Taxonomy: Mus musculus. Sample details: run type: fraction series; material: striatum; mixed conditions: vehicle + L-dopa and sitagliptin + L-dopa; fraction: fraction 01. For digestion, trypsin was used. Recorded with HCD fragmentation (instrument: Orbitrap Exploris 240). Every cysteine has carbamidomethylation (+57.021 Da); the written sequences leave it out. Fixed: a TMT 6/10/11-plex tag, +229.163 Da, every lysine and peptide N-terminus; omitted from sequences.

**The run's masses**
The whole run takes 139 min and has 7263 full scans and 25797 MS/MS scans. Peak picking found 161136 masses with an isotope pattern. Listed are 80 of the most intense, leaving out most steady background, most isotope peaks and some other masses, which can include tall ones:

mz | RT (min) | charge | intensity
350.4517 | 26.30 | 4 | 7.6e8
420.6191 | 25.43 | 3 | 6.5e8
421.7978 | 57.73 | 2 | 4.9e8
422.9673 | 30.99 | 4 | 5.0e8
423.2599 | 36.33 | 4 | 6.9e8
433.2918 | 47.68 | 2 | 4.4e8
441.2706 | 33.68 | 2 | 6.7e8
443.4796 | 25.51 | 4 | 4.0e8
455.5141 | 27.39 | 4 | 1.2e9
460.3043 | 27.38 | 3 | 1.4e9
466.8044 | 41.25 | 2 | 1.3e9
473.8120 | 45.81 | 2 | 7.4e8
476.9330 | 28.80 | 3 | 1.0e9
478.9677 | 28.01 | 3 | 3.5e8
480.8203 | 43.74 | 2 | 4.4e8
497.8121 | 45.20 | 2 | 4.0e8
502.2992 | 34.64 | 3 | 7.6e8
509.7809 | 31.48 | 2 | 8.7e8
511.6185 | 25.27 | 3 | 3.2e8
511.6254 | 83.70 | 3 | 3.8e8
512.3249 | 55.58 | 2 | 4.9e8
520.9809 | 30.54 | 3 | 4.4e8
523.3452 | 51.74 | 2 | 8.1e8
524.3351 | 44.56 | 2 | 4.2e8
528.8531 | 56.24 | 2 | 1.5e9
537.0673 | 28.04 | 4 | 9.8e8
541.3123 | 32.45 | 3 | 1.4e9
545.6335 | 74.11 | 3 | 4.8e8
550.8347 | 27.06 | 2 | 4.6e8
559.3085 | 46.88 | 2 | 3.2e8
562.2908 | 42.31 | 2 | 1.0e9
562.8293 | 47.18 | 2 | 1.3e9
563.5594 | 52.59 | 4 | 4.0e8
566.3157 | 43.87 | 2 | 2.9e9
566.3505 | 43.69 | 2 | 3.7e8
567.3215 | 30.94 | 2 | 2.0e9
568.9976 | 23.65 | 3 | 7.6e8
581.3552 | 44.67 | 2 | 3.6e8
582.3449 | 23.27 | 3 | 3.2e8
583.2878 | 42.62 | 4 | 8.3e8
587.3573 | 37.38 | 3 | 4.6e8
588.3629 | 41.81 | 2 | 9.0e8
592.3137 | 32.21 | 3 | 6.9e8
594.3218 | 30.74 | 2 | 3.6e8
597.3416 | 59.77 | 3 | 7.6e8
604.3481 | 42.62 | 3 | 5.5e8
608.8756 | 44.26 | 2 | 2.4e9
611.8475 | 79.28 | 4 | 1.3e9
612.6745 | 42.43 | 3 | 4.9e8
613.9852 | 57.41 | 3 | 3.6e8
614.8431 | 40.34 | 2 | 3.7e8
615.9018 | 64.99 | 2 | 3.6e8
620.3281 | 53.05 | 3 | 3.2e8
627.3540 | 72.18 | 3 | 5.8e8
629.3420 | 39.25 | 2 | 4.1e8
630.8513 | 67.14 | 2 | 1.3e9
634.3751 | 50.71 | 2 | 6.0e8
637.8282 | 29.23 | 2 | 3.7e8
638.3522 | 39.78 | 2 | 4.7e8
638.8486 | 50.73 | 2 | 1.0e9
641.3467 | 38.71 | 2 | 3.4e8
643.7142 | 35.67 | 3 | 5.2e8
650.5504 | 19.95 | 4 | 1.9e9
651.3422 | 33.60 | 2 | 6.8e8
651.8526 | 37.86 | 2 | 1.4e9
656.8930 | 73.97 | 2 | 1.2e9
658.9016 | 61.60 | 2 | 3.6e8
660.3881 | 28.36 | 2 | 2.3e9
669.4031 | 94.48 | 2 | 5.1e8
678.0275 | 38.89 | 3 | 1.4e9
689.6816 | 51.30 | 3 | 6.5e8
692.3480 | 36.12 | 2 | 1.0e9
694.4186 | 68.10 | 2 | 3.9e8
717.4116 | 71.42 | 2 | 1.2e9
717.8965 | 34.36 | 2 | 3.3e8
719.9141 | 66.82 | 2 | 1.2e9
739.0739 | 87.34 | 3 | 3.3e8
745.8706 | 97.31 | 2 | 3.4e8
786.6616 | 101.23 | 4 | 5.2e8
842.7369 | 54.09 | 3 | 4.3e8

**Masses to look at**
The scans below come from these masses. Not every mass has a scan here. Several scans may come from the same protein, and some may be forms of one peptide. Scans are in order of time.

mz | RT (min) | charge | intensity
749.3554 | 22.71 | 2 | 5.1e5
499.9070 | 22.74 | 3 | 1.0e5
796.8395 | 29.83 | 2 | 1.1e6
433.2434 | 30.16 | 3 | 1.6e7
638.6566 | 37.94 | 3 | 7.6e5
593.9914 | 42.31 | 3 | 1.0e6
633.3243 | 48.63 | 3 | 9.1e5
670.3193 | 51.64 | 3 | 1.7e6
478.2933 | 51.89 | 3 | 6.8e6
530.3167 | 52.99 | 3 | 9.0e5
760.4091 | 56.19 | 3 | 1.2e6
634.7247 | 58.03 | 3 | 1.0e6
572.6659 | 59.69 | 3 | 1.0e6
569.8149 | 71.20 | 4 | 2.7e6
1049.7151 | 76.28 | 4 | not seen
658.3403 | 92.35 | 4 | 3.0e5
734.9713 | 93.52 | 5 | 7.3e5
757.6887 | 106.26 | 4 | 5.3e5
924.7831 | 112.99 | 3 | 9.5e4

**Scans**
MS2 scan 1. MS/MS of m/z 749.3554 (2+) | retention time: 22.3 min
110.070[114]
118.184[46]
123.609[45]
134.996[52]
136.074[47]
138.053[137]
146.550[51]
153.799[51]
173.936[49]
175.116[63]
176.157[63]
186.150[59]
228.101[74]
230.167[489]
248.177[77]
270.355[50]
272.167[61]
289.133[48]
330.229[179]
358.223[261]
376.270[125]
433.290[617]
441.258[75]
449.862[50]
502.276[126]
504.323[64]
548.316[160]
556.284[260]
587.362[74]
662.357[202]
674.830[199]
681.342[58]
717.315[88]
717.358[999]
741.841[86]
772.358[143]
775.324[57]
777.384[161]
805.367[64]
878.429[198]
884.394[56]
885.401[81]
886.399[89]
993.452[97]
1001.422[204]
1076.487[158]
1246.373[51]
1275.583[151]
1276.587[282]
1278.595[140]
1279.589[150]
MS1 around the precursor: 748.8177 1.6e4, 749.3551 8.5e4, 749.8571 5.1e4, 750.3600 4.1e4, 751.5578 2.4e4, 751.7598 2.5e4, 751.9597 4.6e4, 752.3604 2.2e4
Peak annotations: y1 376.270, y2 433.290, y3 548.316, y4 662.357, y5 777.384, y6 878.429, y7 993.452, b1 358.223, y8-64 1076.487, b2-64 441.258, b3-64 556.284, b5-64 772.358, b6-64 886.399, b7-64 1001.422, a1 330.229, p-64(2+) 717.358, whole tag 230.167
Proposed sequence: QM[+15.9949]DTN[+0.9840]NDGK
Posterior probability: 95%
Alternatives: QM[+15.9949]DTNN[+0.9840]DGK (prob. 5%)
Source protein: Neuron-specific calcium-binding protein hippocalcin (Hpca, P84075) (or a close relative)

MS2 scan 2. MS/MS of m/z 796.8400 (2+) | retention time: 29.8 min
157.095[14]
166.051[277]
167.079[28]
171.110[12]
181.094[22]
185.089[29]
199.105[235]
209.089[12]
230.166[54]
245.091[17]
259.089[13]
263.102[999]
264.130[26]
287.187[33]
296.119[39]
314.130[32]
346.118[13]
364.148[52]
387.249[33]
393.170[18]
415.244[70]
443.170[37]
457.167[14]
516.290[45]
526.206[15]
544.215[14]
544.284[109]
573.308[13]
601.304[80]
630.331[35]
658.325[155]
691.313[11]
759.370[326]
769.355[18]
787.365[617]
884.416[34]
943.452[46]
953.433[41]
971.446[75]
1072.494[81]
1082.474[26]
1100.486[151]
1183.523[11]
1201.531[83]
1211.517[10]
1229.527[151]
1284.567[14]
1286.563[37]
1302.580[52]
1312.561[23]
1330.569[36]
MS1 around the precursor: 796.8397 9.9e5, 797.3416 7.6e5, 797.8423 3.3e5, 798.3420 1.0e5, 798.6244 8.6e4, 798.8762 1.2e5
Peak annotations: y1 166.051, y2 263.102, y3 364.148, b1 287.187, b2 415.244, b3 544.284, b4 601.304, b5 658.325, b6 787.365, b7 884.416, b8 971.446, b9 1100.486, b10 1229.527, b11 1330.569, y2-64 199.105, y2-18 245.091, b6-18 769.355, b8-18 953.433, b9-18 1082.474, b10-18 1211.517, b11-18 1312.561, a2 387.249, a3 516.290, a4 573.308, a5 630.331, a6 759.370, a8 943.452, a9 1072.494, a10 1201.531, a11 1302.580, internal PS-28 157.095, internal PS-18 167.079, internal PS 185.089, internal EE 259.089, internal EPS-18 296.119, internal EPS 314.130, internal SEE 346.118, internal EPSE 443.170, internal PSEET 544.215, whole tag 230.166
Proposed sequence: GQEGGEPSEETPM[+15.9949]
Posterior probability: 99%
Alternatives: none in contention
Source protein: P2Y purinoceptor 12 (P2ry12, Q9CPV9)

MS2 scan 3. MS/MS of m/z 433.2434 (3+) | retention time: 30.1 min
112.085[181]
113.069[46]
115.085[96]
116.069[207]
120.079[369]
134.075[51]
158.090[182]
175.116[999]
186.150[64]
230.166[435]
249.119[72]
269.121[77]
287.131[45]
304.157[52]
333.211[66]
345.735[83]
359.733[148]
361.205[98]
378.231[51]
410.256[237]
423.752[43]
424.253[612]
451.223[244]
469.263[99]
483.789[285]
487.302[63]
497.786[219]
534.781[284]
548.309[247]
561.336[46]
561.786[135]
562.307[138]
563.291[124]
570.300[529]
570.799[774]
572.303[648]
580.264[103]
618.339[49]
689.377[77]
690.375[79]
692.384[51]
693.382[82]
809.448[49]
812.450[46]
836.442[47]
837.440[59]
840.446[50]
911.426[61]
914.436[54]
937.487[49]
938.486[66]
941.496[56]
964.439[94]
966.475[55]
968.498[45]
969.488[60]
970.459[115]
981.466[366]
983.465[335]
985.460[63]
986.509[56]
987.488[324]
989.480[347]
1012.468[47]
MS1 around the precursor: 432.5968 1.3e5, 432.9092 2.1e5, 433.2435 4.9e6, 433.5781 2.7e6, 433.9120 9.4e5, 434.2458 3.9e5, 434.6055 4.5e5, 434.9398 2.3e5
Peak annotations: y1 175.116, y2 304.157, y3 451.223, y7 969.488, b5(2+) 424.253, b6(2+) 497.786, b7(2+) 562.307, y1-17 158.090, y2-17 287.131, Imm-R-17 112.085, Imm-F 120.079, whole tag 230.166
Proposed sequence: VQRHPFER
Posterior probability: 90%
Alternatives: none in contention
Source protein: Clustered mitochondria protein homolog (Cluh, Q5SW19)

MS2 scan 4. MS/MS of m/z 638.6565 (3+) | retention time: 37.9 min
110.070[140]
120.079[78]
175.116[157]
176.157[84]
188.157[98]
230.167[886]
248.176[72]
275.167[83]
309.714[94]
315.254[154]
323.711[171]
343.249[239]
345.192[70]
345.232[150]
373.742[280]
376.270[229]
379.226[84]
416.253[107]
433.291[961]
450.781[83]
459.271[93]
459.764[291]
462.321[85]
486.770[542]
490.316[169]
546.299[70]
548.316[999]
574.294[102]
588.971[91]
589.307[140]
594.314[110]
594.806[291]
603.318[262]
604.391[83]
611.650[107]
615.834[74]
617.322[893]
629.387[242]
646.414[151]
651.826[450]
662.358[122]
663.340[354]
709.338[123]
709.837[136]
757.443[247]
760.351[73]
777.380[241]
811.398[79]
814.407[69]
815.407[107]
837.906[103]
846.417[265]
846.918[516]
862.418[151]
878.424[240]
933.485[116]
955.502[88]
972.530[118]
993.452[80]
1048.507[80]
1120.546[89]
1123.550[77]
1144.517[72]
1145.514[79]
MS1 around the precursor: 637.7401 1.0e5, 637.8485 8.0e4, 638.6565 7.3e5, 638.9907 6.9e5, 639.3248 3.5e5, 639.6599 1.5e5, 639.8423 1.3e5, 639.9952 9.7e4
Relative to scan 1, the neutral mass is about 416.25 Da heavier. Recurring here: scan 1's y1, y2, y3, y5, y6 and y7.
Peak annotations: y1 376.270, y2 433.291, y3 548.316, y4 663.340, y5 777.380, y6 878.424, y7 993.452, b1 343.249, b2 490.316, b3 646.414, b3(2+) 323.711, y5-17 760.351, b3-17 629.387, b4-17 757.443, b4-17(2+) 379.226, b6-64 972.530, b7-17 1120.546, a1 315.254, a2 462.321, p-64(3+) 617.322, Imm-F 120.079, whole tag 230.167
Proposed sequence: IFRQM[+15.9949]DTNN[+0.9840]DGK
Posterior probability: 55%
Alternatives: IFRQM[+15.9949]DTN[+0.9840]NDGK (prob. 40%)
Source protein: Neuron-specific calcium-binding protein hippocalcin (Hpca, P84075) (or a close relative)

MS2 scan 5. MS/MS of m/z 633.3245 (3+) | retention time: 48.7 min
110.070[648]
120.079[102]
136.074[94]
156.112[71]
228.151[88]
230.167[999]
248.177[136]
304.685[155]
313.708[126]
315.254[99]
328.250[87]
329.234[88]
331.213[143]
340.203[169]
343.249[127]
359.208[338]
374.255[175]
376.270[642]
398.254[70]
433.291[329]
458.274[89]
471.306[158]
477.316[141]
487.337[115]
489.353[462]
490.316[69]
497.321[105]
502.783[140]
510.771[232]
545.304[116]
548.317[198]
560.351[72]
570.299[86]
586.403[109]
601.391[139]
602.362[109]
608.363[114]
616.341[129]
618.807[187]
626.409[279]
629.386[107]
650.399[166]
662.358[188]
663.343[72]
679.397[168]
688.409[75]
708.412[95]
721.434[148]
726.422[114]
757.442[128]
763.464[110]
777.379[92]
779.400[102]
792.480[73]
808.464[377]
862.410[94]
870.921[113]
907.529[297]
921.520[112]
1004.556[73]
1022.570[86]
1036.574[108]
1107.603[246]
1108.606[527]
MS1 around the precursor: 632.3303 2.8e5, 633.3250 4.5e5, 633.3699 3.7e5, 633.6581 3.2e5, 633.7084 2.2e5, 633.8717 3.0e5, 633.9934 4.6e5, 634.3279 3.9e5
Relative to scan 1, this peptide measures about 400.26 Da heavier. Recurring here: that scan's y1, y2, y3, y4 and y5.
Peak annotations: y1 376.270, y2 433.291, y3 548.317, y4 662.358, y5 777.379, b1 343.249, b2 490.316, b6(2+) 510.771, b8(2+) 618.807, b3-17 629.386, b4-17 757.442, a1 315.254, Imm-F 120.079, whole tag 230.167
Proposed sequence: IFRQMDTN[+0.9840]NDGK
Posterior probability: 95%
Alternatives: none in contention
Source protein: Neuron-specific calcium-binding protein hippocalcin (Hpca, P84075) (or a close relative)

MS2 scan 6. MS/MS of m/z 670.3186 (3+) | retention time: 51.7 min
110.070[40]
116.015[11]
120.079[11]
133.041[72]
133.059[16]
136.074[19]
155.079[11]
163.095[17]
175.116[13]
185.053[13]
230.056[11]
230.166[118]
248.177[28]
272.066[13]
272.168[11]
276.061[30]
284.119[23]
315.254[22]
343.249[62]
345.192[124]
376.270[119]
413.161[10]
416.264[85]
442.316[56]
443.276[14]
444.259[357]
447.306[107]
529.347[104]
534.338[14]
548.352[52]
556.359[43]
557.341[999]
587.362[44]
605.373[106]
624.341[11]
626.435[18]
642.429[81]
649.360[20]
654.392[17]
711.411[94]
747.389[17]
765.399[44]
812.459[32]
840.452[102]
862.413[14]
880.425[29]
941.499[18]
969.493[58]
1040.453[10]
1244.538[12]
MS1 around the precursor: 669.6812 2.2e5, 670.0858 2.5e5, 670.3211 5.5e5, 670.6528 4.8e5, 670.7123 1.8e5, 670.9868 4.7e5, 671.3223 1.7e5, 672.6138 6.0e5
Peak annotations: y1 376.270, y2 447.306, y3 548.352, y4 605.373, y5 765.399, y6 880.425, y7 1040.453, b1 343.249, b2 442.316, b3 557.341, b4 654.392, b5 711.411, b6 840.452, b7 969.493, b9 1244.538, y4-18 587.362, y5-18 747.389, y6-18 862.413, a1 315.254, a3 529.347, a6 812.459, a7 941.499, internal PG 155.079, internal CD 276.061, internal PGE 284.119, internal PGEE 413.161, Imm-C(cam) 133.041, whole tag 230.166
Proposed sequence: LVDPGEECDCGTAK
Posterior probability: 99%
Alternatives: none in contention
Source protein: Disintegrin and metalloproteinase domain-containing protein 9 (Adam9, Q61072)

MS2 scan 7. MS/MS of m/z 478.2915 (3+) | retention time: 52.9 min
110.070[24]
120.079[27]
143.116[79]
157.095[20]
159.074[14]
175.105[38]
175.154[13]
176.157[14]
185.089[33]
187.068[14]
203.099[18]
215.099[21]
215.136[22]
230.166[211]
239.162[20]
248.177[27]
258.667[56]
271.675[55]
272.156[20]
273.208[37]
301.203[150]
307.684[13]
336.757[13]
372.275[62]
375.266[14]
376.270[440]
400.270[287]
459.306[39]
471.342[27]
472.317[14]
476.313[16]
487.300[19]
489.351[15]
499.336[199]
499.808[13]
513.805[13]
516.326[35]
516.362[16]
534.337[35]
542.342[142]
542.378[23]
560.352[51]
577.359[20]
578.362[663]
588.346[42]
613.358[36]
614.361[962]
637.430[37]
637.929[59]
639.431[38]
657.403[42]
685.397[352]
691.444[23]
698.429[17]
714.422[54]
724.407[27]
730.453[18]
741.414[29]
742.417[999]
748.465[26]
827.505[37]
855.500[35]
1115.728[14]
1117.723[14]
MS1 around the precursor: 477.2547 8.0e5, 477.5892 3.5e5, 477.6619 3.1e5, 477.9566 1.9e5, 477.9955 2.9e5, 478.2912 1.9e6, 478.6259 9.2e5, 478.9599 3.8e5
Peak annotations: y1 376.270, y2(2+) 239.162, y3 578.362, y4 691.444, y5 748.465, b1 301.203, b2 400.270, b3 499.336, b4 614.361, b5 685.397, b6 742.417, b7 855.500, y2-18 459.306, y3-18 560.352, y5-18 730.453, b6-18 724.407, a1 273.208, a2 372.275, a3 471.342, a5 657.403, a6 714.422, a7 827.505, internal DA-28 159.074, internal TT-28 175.105, internal TT-18 185.089, internal DA 187.068, internal TT 203.099, internal VD 215.099, internal IT 215.136, internal GIT 272.156, whole tag 230.166
Proposed sequence: AVVDAGITTK
Posterior probability: 99%
Alternatives: none in contention
Source protein: Protein PALS2 (Pals2, Q9JLB0)

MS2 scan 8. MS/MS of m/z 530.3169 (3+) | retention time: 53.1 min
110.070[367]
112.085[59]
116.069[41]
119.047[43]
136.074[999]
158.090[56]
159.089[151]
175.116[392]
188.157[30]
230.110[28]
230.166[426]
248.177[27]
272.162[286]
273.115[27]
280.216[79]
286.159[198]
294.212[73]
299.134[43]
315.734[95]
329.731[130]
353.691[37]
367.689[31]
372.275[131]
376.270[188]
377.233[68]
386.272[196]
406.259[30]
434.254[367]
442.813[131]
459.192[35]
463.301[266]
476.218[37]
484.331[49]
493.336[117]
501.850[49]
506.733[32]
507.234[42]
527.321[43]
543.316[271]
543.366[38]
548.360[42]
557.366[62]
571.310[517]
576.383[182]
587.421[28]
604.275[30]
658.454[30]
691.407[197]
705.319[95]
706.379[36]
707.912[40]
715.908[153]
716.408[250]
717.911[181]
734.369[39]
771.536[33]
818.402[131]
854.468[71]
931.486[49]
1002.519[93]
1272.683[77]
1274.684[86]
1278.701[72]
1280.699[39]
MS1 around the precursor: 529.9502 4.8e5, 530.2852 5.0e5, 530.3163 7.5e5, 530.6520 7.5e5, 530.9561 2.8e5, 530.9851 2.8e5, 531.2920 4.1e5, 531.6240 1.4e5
Peak annotations: y1 175.116, y3 476.218, y4 604.275, y5 705.319, y6 818.402, y7 931.486, y8 1002.519, b1 587.421, b1(2+) 294.212, b2 658.454, b2(2+) 329.731, b3 771.536, b3(2+) 386.272, b4(2+) 442.813, b5(2+) 493.336, b6(2+) 557.366, b8(2+) 707.912, y1-17 158.090, y2-17 273.115, y3-17 459.192, b5-18(2+) 484.331, b6-18(2+) 548.360, Imm-R-17 112.085, Imm-W 159.089, whole tag 230.166
Proposed sequence: KAILTQWDR
Posterior probability: 99%
Alternatives: none in contention
Source protein: Flavin-containing monooxygenase 1 (Fmo1, P50285)

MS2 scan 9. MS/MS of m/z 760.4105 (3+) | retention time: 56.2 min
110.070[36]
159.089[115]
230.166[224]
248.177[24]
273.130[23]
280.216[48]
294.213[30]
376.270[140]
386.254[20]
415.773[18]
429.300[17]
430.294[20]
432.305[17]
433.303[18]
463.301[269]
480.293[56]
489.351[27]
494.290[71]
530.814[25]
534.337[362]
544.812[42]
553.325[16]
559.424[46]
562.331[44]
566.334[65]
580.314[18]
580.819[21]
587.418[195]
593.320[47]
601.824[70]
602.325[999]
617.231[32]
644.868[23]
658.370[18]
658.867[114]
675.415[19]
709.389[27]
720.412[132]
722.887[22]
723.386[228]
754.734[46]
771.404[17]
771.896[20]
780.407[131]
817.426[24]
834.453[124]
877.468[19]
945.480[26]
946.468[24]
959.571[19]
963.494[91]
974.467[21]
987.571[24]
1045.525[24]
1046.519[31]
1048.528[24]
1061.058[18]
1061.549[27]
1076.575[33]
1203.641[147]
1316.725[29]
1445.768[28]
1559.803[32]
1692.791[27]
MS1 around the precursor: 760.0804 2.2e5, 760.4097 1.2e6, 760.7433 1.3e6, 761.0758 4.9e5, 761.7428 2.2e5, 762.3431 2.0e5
Peak annotations: y1 376.270, y2 463.301, y3 534.337, y4 720.412, y5 834.453, y6 963.494, y7 1076.575, y13 1692.791, b1 587.418, b1(2+) 294.213, b3(2+) 386.254, b5 987.571, b5(2+) 494.290, b6(2+) 544.812, b7 1203.641, b7(2+) 602.325, b8 1316.725, b8(2+) 658.867, b9 1445.768, b9(2+) 723.386, b10 1559.803, b10(2+) 780.407, y5-17 817.426, y6-18 945.480, y6-17 946.468, b7-18(2+) 593.320, b10-18(2+) 771.404, b10-17(2+) 771.896, a1 559.424, a5 959.571, p-17(3+) 754.734, internal PSSETD 617.231, Imm-W 159.089, whole tag 230.166
Proposed sequence: KPSSETDIENWASK
Posterior probability: 99%
Alternatives: none in contention
Source protein: Rho GTPase-activating protein 39 (Arhgap39, P59281)

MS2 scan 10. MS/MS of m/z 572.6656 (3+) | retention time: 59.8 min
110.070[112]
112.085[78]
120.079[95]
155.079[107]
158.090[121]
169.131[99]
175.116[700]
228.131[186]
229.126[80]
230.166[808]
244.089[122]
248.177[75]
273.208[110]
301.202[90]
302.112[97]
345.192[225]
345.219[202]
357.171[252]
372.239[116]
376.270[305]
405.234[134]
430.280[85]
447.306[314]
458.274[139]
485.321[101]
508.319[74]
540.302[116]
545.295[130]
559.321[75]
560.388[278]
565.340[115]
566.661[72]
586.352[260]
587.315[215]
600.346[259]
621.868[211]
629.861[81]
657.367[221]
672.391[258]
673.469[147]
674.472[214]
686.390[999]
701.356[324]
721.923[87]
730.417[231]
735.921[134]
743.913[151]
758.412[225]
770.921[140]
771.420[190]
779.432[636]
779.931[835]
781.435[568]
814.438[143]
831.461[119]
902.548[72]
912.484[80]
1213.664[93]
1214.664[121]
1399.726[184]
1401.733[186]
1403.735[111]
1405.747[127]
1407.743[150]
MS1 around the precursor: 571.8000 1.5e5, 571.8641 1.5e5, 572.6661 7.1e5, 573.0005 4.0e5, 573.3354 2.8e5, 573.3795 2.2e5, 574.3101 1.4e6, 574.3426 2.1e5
Peak annotations: y1 175.116, y3 345.219, y5 545.295, y6 902.548, y7(2+) 508.319, y8(2+) 565.340, y9(2+) 629.861, b1 345.192, b2 458.274, b3 587.315, b4 701.356, b5 814.438, b6(2+) 586.352, b7(2+) 621.868, b8(2+) 686.390, b9(2+) 735.921, y1-17 158.090, y2-17 229.126, a2 430.280, a3 559.321, p-18(3+) 566.661, internal LEN 357.171, Imm-R-17 112.085, whole tag 230.166
Proposed sequence: DLENLKAEVAR
Posterior probability: 99%
Alternatives: none in contention
Source protein: Clustered mitochondria protein homolog (Cluh, Q5SW19)

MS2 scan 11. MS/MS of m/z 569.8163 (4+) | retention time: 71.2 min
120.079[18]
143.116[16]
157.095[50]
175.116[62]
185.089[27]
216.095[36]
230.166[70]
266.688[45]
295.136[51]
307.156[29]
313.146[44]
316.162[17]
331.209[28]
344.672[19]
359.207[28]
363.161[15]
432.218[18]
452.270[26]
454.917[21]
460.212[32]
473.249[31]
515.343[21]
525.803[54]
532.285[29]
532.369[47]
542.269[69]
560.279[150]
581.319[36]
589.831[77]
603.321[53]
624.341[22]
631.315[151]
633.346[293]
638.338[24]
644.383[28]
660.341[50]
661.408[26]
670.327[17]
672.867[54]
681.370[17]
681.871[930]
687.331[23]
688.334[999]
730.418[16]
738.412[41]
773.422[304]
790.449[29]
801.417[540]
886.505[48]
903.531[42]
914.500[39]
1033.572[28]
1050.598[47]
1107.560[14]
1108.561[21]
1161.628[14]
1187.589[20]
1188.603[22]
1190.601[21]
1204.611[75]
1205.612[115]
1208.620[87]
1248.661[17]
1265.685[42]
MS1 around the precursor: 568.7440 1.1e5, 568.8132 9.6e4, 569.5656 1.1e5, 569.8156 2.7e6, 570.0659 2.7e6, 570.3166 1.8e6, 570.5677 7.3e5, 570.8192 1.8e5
Peak annotations: y1 175.116, y2 532.369, y2(2+) 266.688, y3 661.408, y3(2+) 331.209, y4 790.449, y5 903.531, y5(2+) 452.270, y6 1050.598, y6(2+) 525.803, y7(2+) 589.831, y8 1265.685, y8(2+) 633.346, y9(2+) 681.871, y9(3+) 454.917, y10(2+) 738.412, b1 359.207, b3 473.249, b4 560.279, b5 631.315, b6 688.334, b7 801.417, b8 914.500, y2-17 515.343, y3-17 644.383, y4-17 773.422, y5-17 886.505, y6-17 1033.572, y7-17 1161.628, y7-17(2+) 581.319, y8-17 1248.661, y8-18(2+) 624.341, y9-18(2+) 672.867, b4-18 542.269, b6-18 670.327, b11-18 1208.620, a4 532.285, a5 603.321, a6 660.341, internal PS-28 157.095, internal PS 185.089, internal SQ 216.095, internal PSQ-18 295.136, internal PSQ 313.146, internal SQF 363.161, internal PSQF 460.212, Imm-F 120.079, whole tag 230.166
Proposed sequence: EGGSAGLIPSQFLEEKR
Posterior probability: 99%
Alternatives: none in contention
Source protein: Protein PALS2 (Pals2, Q9JLB0)

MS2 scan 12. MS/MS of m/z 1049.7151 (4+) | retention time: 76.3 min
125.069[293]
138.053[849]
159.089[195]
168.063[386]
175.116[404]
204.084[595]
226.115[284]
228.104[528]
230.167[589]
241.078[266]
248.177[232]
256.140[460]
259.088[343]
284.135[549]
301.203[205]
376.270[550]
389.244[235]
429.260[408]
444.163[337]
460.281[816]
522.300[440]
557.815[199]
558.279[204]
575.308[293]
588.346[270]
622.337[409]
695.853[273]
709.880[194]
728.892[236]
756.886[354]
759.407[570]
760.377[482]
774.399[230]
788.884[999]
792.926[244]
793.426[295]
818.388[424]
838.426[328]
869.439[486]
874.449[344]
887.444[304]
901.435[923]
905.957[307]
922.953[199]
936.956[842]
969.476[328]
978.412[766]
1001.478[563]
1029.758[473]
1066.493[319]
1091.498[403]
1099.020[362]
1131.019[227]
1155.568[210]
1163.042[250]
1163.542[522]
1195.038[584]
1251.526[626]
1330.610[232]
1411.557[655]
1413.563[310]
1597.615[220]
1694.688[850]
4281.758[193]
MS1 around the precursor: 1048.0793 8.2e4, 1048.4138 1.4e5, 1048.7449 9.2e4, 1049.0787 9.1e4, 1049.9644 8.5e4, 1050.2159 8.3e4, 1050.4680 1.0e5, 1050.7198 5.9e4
Peak annotations: y1 175.116, y3 389.244, y4 460.281, y5 575.308, y7 818.388, y8 978.412, y9 1091.498, y10 1251.526, y11 1411.557, y13 1694.688, b1 301.203, b2 429.260, b5(2+) 522.300, b6(2+) 557.815, b7(2+) 622.337, b8(2+) 695.853, b9(2+) 760.377, b10(2+) 788.884, b12(2+) 901.435, b13(2+) 936.956, b14(2+) 1001.478, b17(2+) 1195.038, y5-17 558.279, internal QP 226.115, internal EE-18 241.078, internal PW-28 256.140, internal EE 259.088, internal PW 284.135, internal PWC 444.163, Imm-W 159.089, whole tag 230.167
Proposed sequence: AQPCKAEM[+15.9949]EGPQAEEEELPWCCICNEDATLR
Posterior probability: 99%
Alternatives: none in contention
Source protein: Abscission/NoCut checkpoint regulator (Zfyve19, Q9DAZ9)

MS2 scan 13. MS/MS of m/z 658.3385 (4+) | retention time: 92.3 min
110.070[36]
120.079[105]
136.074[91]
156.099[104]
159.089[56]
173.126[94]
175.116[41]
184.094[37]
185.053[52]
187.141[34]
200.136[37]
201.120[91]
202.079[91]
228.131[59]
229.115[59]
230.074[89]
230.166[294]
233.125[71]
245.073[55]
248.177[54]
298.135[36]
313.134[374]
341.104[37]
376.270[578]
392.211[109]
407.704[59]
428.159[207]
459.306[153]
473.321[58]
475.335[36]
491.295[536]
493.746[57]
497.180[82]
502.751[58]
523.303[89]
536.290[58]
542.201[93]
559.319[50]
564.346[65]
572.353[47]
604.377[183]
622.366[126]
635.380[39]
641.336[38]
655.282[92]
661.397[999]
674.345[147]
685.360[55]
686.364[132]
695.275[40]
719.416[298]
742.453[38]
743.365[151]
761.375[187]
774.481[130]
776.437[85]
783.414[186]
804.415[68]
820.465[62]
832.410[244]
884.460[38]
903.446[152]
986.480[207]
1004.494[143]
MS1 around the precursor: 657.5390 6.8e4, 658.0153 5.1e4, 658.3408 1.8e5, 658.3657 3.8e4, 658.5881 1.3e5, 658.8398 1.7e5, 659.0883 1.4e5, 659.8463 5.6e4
Peak annotations: y1 376.270, y2 523.303, y3 686.364, y4 783.414, y4(2+) 392.211, y5 884.460, b3 559.319, b4 674.345, b5 761.375, b6 832.410, b7 903.446, b8 1004.494, y2-64 459.306, y3-64 622.366, y4-64 719.416, y5-64 820.465, b5-18 743.365, b8-18 986.480, a6 804.415, Imm-Y 136.074, whole tag 230.166
Proposed sequence: LSEDSAATLLSINSDTPYM[+15.9949]K
Posterior probability: 99%
Alternatives: none in contention
Source protein: GATOR2 complex protein MIOS (Mios, Q8VE19)

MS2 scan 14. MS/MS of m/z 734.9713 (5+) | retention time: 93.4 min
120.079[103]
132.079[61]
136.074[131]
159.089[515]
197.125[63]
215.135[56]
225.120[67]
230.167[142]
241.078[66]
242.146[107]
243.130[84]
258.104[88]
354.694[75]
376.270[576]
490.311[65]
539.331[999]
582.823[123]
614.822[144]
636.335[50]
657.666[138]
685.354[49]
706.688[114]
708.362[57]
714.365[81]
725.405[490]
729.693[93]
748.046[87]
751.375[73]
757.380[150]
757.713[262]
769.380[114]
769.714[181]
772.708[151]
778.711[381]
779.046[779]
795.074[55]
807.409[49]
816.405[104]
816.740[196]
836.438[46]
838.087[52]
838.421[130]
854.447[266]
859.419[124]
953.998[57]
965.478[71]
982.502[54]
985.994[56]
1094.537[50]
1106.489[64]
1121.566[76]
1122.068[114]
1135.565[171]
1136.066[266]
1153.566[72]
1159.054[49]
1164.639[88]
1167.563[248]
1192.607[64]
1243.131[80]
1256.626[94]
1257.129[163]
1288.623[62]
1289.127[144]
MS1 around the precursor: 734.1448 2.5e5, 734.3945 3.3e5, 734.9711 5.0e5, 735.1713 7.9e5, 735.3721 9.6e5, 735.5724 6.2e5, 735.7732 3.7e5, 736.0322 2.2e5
Peak annotations: y1 376.270, y2 539.331, y3 725.405, y4 854.447, y5 982.502, b8(2+) 614.822, b14(2+) 985.994, b14(3+) 657.666, b15(3+) 706.688, b17(2+) 1167.563, b17(3+) 778.711, b18(3+) 816.405, b19(2+) 1288.623, b19(3+) 859.419, y3-17(2+) 354.694, y4-18 836.438, y5-17 965.478, b8-64 1164.639, b16-17(2+) 1094.537, b17-17(2+) 1159.054, internal EL-28 215.135, internal EL-18 225.120, internal LQ 242.146, internal EL 243.130, internal QE 258.104, Imm-F 120.079, Imm-Y 136.074, Imm-W 159.089, whole tag 230.167, b17(3+) iso1 779.046, b18(3+) iso1 816.740, b19(2+) iso1 1289.127
Proposed sequence: LRPEM[+15.9949]LQDLRENTEFSELELQEWYK
Posterior probability: 90%
Alternatives: none in contention
Source protein: Neuron-specific calcium-binding protein hippocalcin (Hpca, P84075)

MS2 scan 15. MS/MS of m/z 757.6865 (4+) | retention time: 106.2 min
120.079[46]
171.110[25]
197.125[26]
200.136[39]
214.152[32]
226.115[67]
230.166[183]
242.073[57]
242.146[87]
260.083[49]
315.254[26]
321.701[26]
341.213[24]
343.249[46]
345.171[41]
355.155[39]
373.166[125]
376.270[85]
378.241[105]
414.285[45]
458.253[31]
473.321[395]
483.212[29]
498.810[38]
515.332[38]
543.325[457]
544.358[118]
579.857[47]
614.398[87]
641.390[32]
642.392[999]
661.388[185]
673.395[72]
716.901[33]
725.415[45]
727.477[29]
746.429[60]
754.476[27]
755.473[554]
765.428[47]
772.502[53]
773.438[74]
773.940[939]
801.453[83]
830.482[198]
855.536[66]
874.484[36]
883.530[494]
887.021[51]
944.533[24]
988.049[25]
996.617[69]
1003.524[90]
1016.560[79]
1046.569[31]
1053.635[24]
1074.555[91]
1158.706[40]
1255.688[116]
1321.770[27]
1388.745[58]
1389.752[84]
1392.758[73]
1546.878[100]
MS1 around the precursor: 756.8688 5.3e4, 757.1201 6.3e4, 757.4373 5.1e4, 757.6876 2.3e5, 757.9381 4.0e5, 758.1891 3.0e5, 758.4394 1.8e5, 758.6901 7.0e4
Peak annotations: y1 376.270, y2 473.321, y3 544.358, y4 673.395, y5 801.453, y6 1158.706, y6(2+) 579.857, y7 1321.770, y7(2+) 661.388, y8(2+) 725.415, y9 1546.878, y9(2+) 773.940, y10(2+) 830.482, y11(2+) 887.021, y12(2+) 944.533, y13(2+) 988.049, y14(2+) 1016.560, b1 343.249, b2 414.285, b3 543.325, b4 642.392, b5 755.473, b6 883.530, b7 996.617, b8 1053.635, b10 1255.688, y8-17(2+) 716.901, y9-17(2+) 765.428, a1 315.254, a3 515.332, a4 614.398, a5 727.477, a6 855.536, internal LG 171.110, internal LQ-28 214.152, internal PQ 226.115, internal GSD-18 242.073, internal LQ 242.146, internal GSD 260.083, internal VLQ 341.213, internal LGSD 373.166, internal PQYK 746.429, internal PQYKQ 874.484, internal PQYKQE 1003.524, whole tag 230.166
Proposed sequence: LAEVLQLGSDILPQYKQEAPK
Posterior probability: 99%
Alternatives: none in contention
Source protein: Voltage-gated delayed rectifier potassium channel KCNH1 (Kcnh1, Q60603) (or a close relative)

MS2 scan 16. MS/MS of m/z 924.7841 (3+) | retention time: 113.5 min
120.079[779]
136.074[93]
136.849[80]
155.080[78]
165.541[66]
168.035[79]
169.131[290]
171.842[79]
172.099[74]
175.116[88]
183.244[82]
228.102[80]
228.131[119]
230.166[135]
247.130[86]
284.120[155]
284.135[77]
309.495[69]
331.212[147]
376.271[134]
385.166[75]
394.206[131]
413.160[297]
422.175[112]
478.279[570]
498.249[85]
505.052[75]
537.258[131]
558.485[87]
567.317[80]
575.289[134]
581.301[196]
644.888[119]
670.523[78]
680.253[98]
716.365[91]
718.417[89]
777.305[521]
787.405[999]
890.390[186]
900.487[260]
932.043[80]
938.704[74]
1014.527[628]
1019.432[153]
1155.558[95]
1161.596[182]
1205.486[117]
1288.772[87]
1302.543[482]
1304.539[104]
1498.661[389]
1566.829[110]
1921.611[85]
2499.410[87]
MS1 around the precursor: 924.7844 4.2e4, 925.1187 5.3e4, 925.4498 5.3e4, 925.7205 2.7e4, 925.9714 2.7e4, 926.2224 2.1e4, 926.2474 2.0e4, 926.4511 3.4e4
Peak annotations: y1 175.116, y3 422.175, y5 680.253, y6 777.305, y7 890.390, y8 1019.432, y10 1205.486, y11 1302.543, y13 1498.661, b1 331.212, b2 478.279, b5 787.405, b6 900.487, b7 1014.527, b8 1161.596, internal PG 155.080, internal LN 228.131, internal PGE 284.120, internal PGEE 413.160, internal PPDLN 537.258, Imm-F 120.079, whole tag 230.166
Proposed sequence: TFPPDLNFLPVPGEELPEECSR
Posterior probability: 99%
Alternatives: none in contention
Source protein: Clustered mitochondria protein homolog (Cluh, Q5SW19)

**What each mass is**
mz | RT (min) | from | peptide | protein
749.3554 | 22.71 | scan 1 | QM[+15.9949]DTN[+0.9840]NDGK (site uncertain) | Hpca (or a close relative)
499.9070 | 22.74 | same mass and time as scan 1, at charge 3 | QM[+15.9949]DTN[+0.9840]NDGK (site uncertain) | Hpca (or a close relative)
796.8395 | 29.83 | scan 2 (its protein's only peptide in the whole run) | GQEGGEPSEETPM[+15.9949] | P2ry12 (rests on one peptide)
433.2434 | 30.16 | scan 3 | VQRHPFER | Cluh
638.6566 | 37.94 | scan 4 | IFRQM[+15.9949]DTNN[+0.9840]DGK (site uncertain) | Hpca (or a close relative)
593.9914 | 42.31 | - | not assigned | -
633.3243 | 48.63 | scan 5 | IFRQMDTN[+0.9840]NDGK | Hpca (or a close relative)
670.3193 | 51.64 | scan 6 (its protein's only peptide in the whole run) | LVDPGEECDCGTAK | Adam9 (rests on one peptide)
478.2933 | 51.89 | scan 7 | AVVDAGITTK | Pals2
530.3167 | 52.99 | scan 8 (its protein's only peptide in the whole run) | KAILTQWDR | Fmo1 (rests on one peptide)
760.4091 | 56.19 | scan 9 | KPSSETDIENWASK | Arhgap39
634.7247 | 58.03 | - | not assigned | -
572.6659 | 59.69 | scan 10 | DLENLKAEVAR | Cluh
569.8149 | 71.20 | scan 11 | EGGSAGLIPSQFLEEKR | Pals2
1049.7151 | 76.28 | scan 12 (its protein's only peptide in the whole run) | AQPCKAEM[+15.9949]EGPQAEEEELPWCCICNEDATLR | Zfyve19 (rests on one peptide)
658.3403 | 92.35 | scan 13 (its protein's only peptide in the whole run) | LSEDSAATLLSINSDTPYM[+15.9949]K | Mios (rests on one peptide)
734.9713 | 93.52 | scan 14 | LRPEM[+15.9949]LQDLRENTEFSELELQEWYK | Hpca
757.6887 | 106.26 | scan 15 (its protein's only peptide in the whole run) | LAEVLQLGSDILPQYKQEAPK | Kcnh1 (or a close relative) (rests on one peptide)
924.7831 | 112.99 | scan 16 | TFPPDLNFLPVPGEELPEECSR | Cluh

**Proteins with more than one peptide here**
- Scans 1, 4, 5 and 14: 3 peptides of Neuron-specific calcium-binding protein hippocalcin (Hpca, P84075). These scans cover residues 8-32 and 152-163 of its 193 residues. 2 of the peptides could also come from a close relative.
- Scans 3, 10 and 16: 3 peptides of Clustered mitochondria protein homolog (Cluh, Q5SW19). These scans cover residues 305-312, 569-590 and 1254-1264 of its 1315 residues.
- Scans 7 and 11: 2 peptides of Protein PALS2 (Pals2, Q9JLB0). These scans cover residues 280-296 and 483-492 of its 553 residues.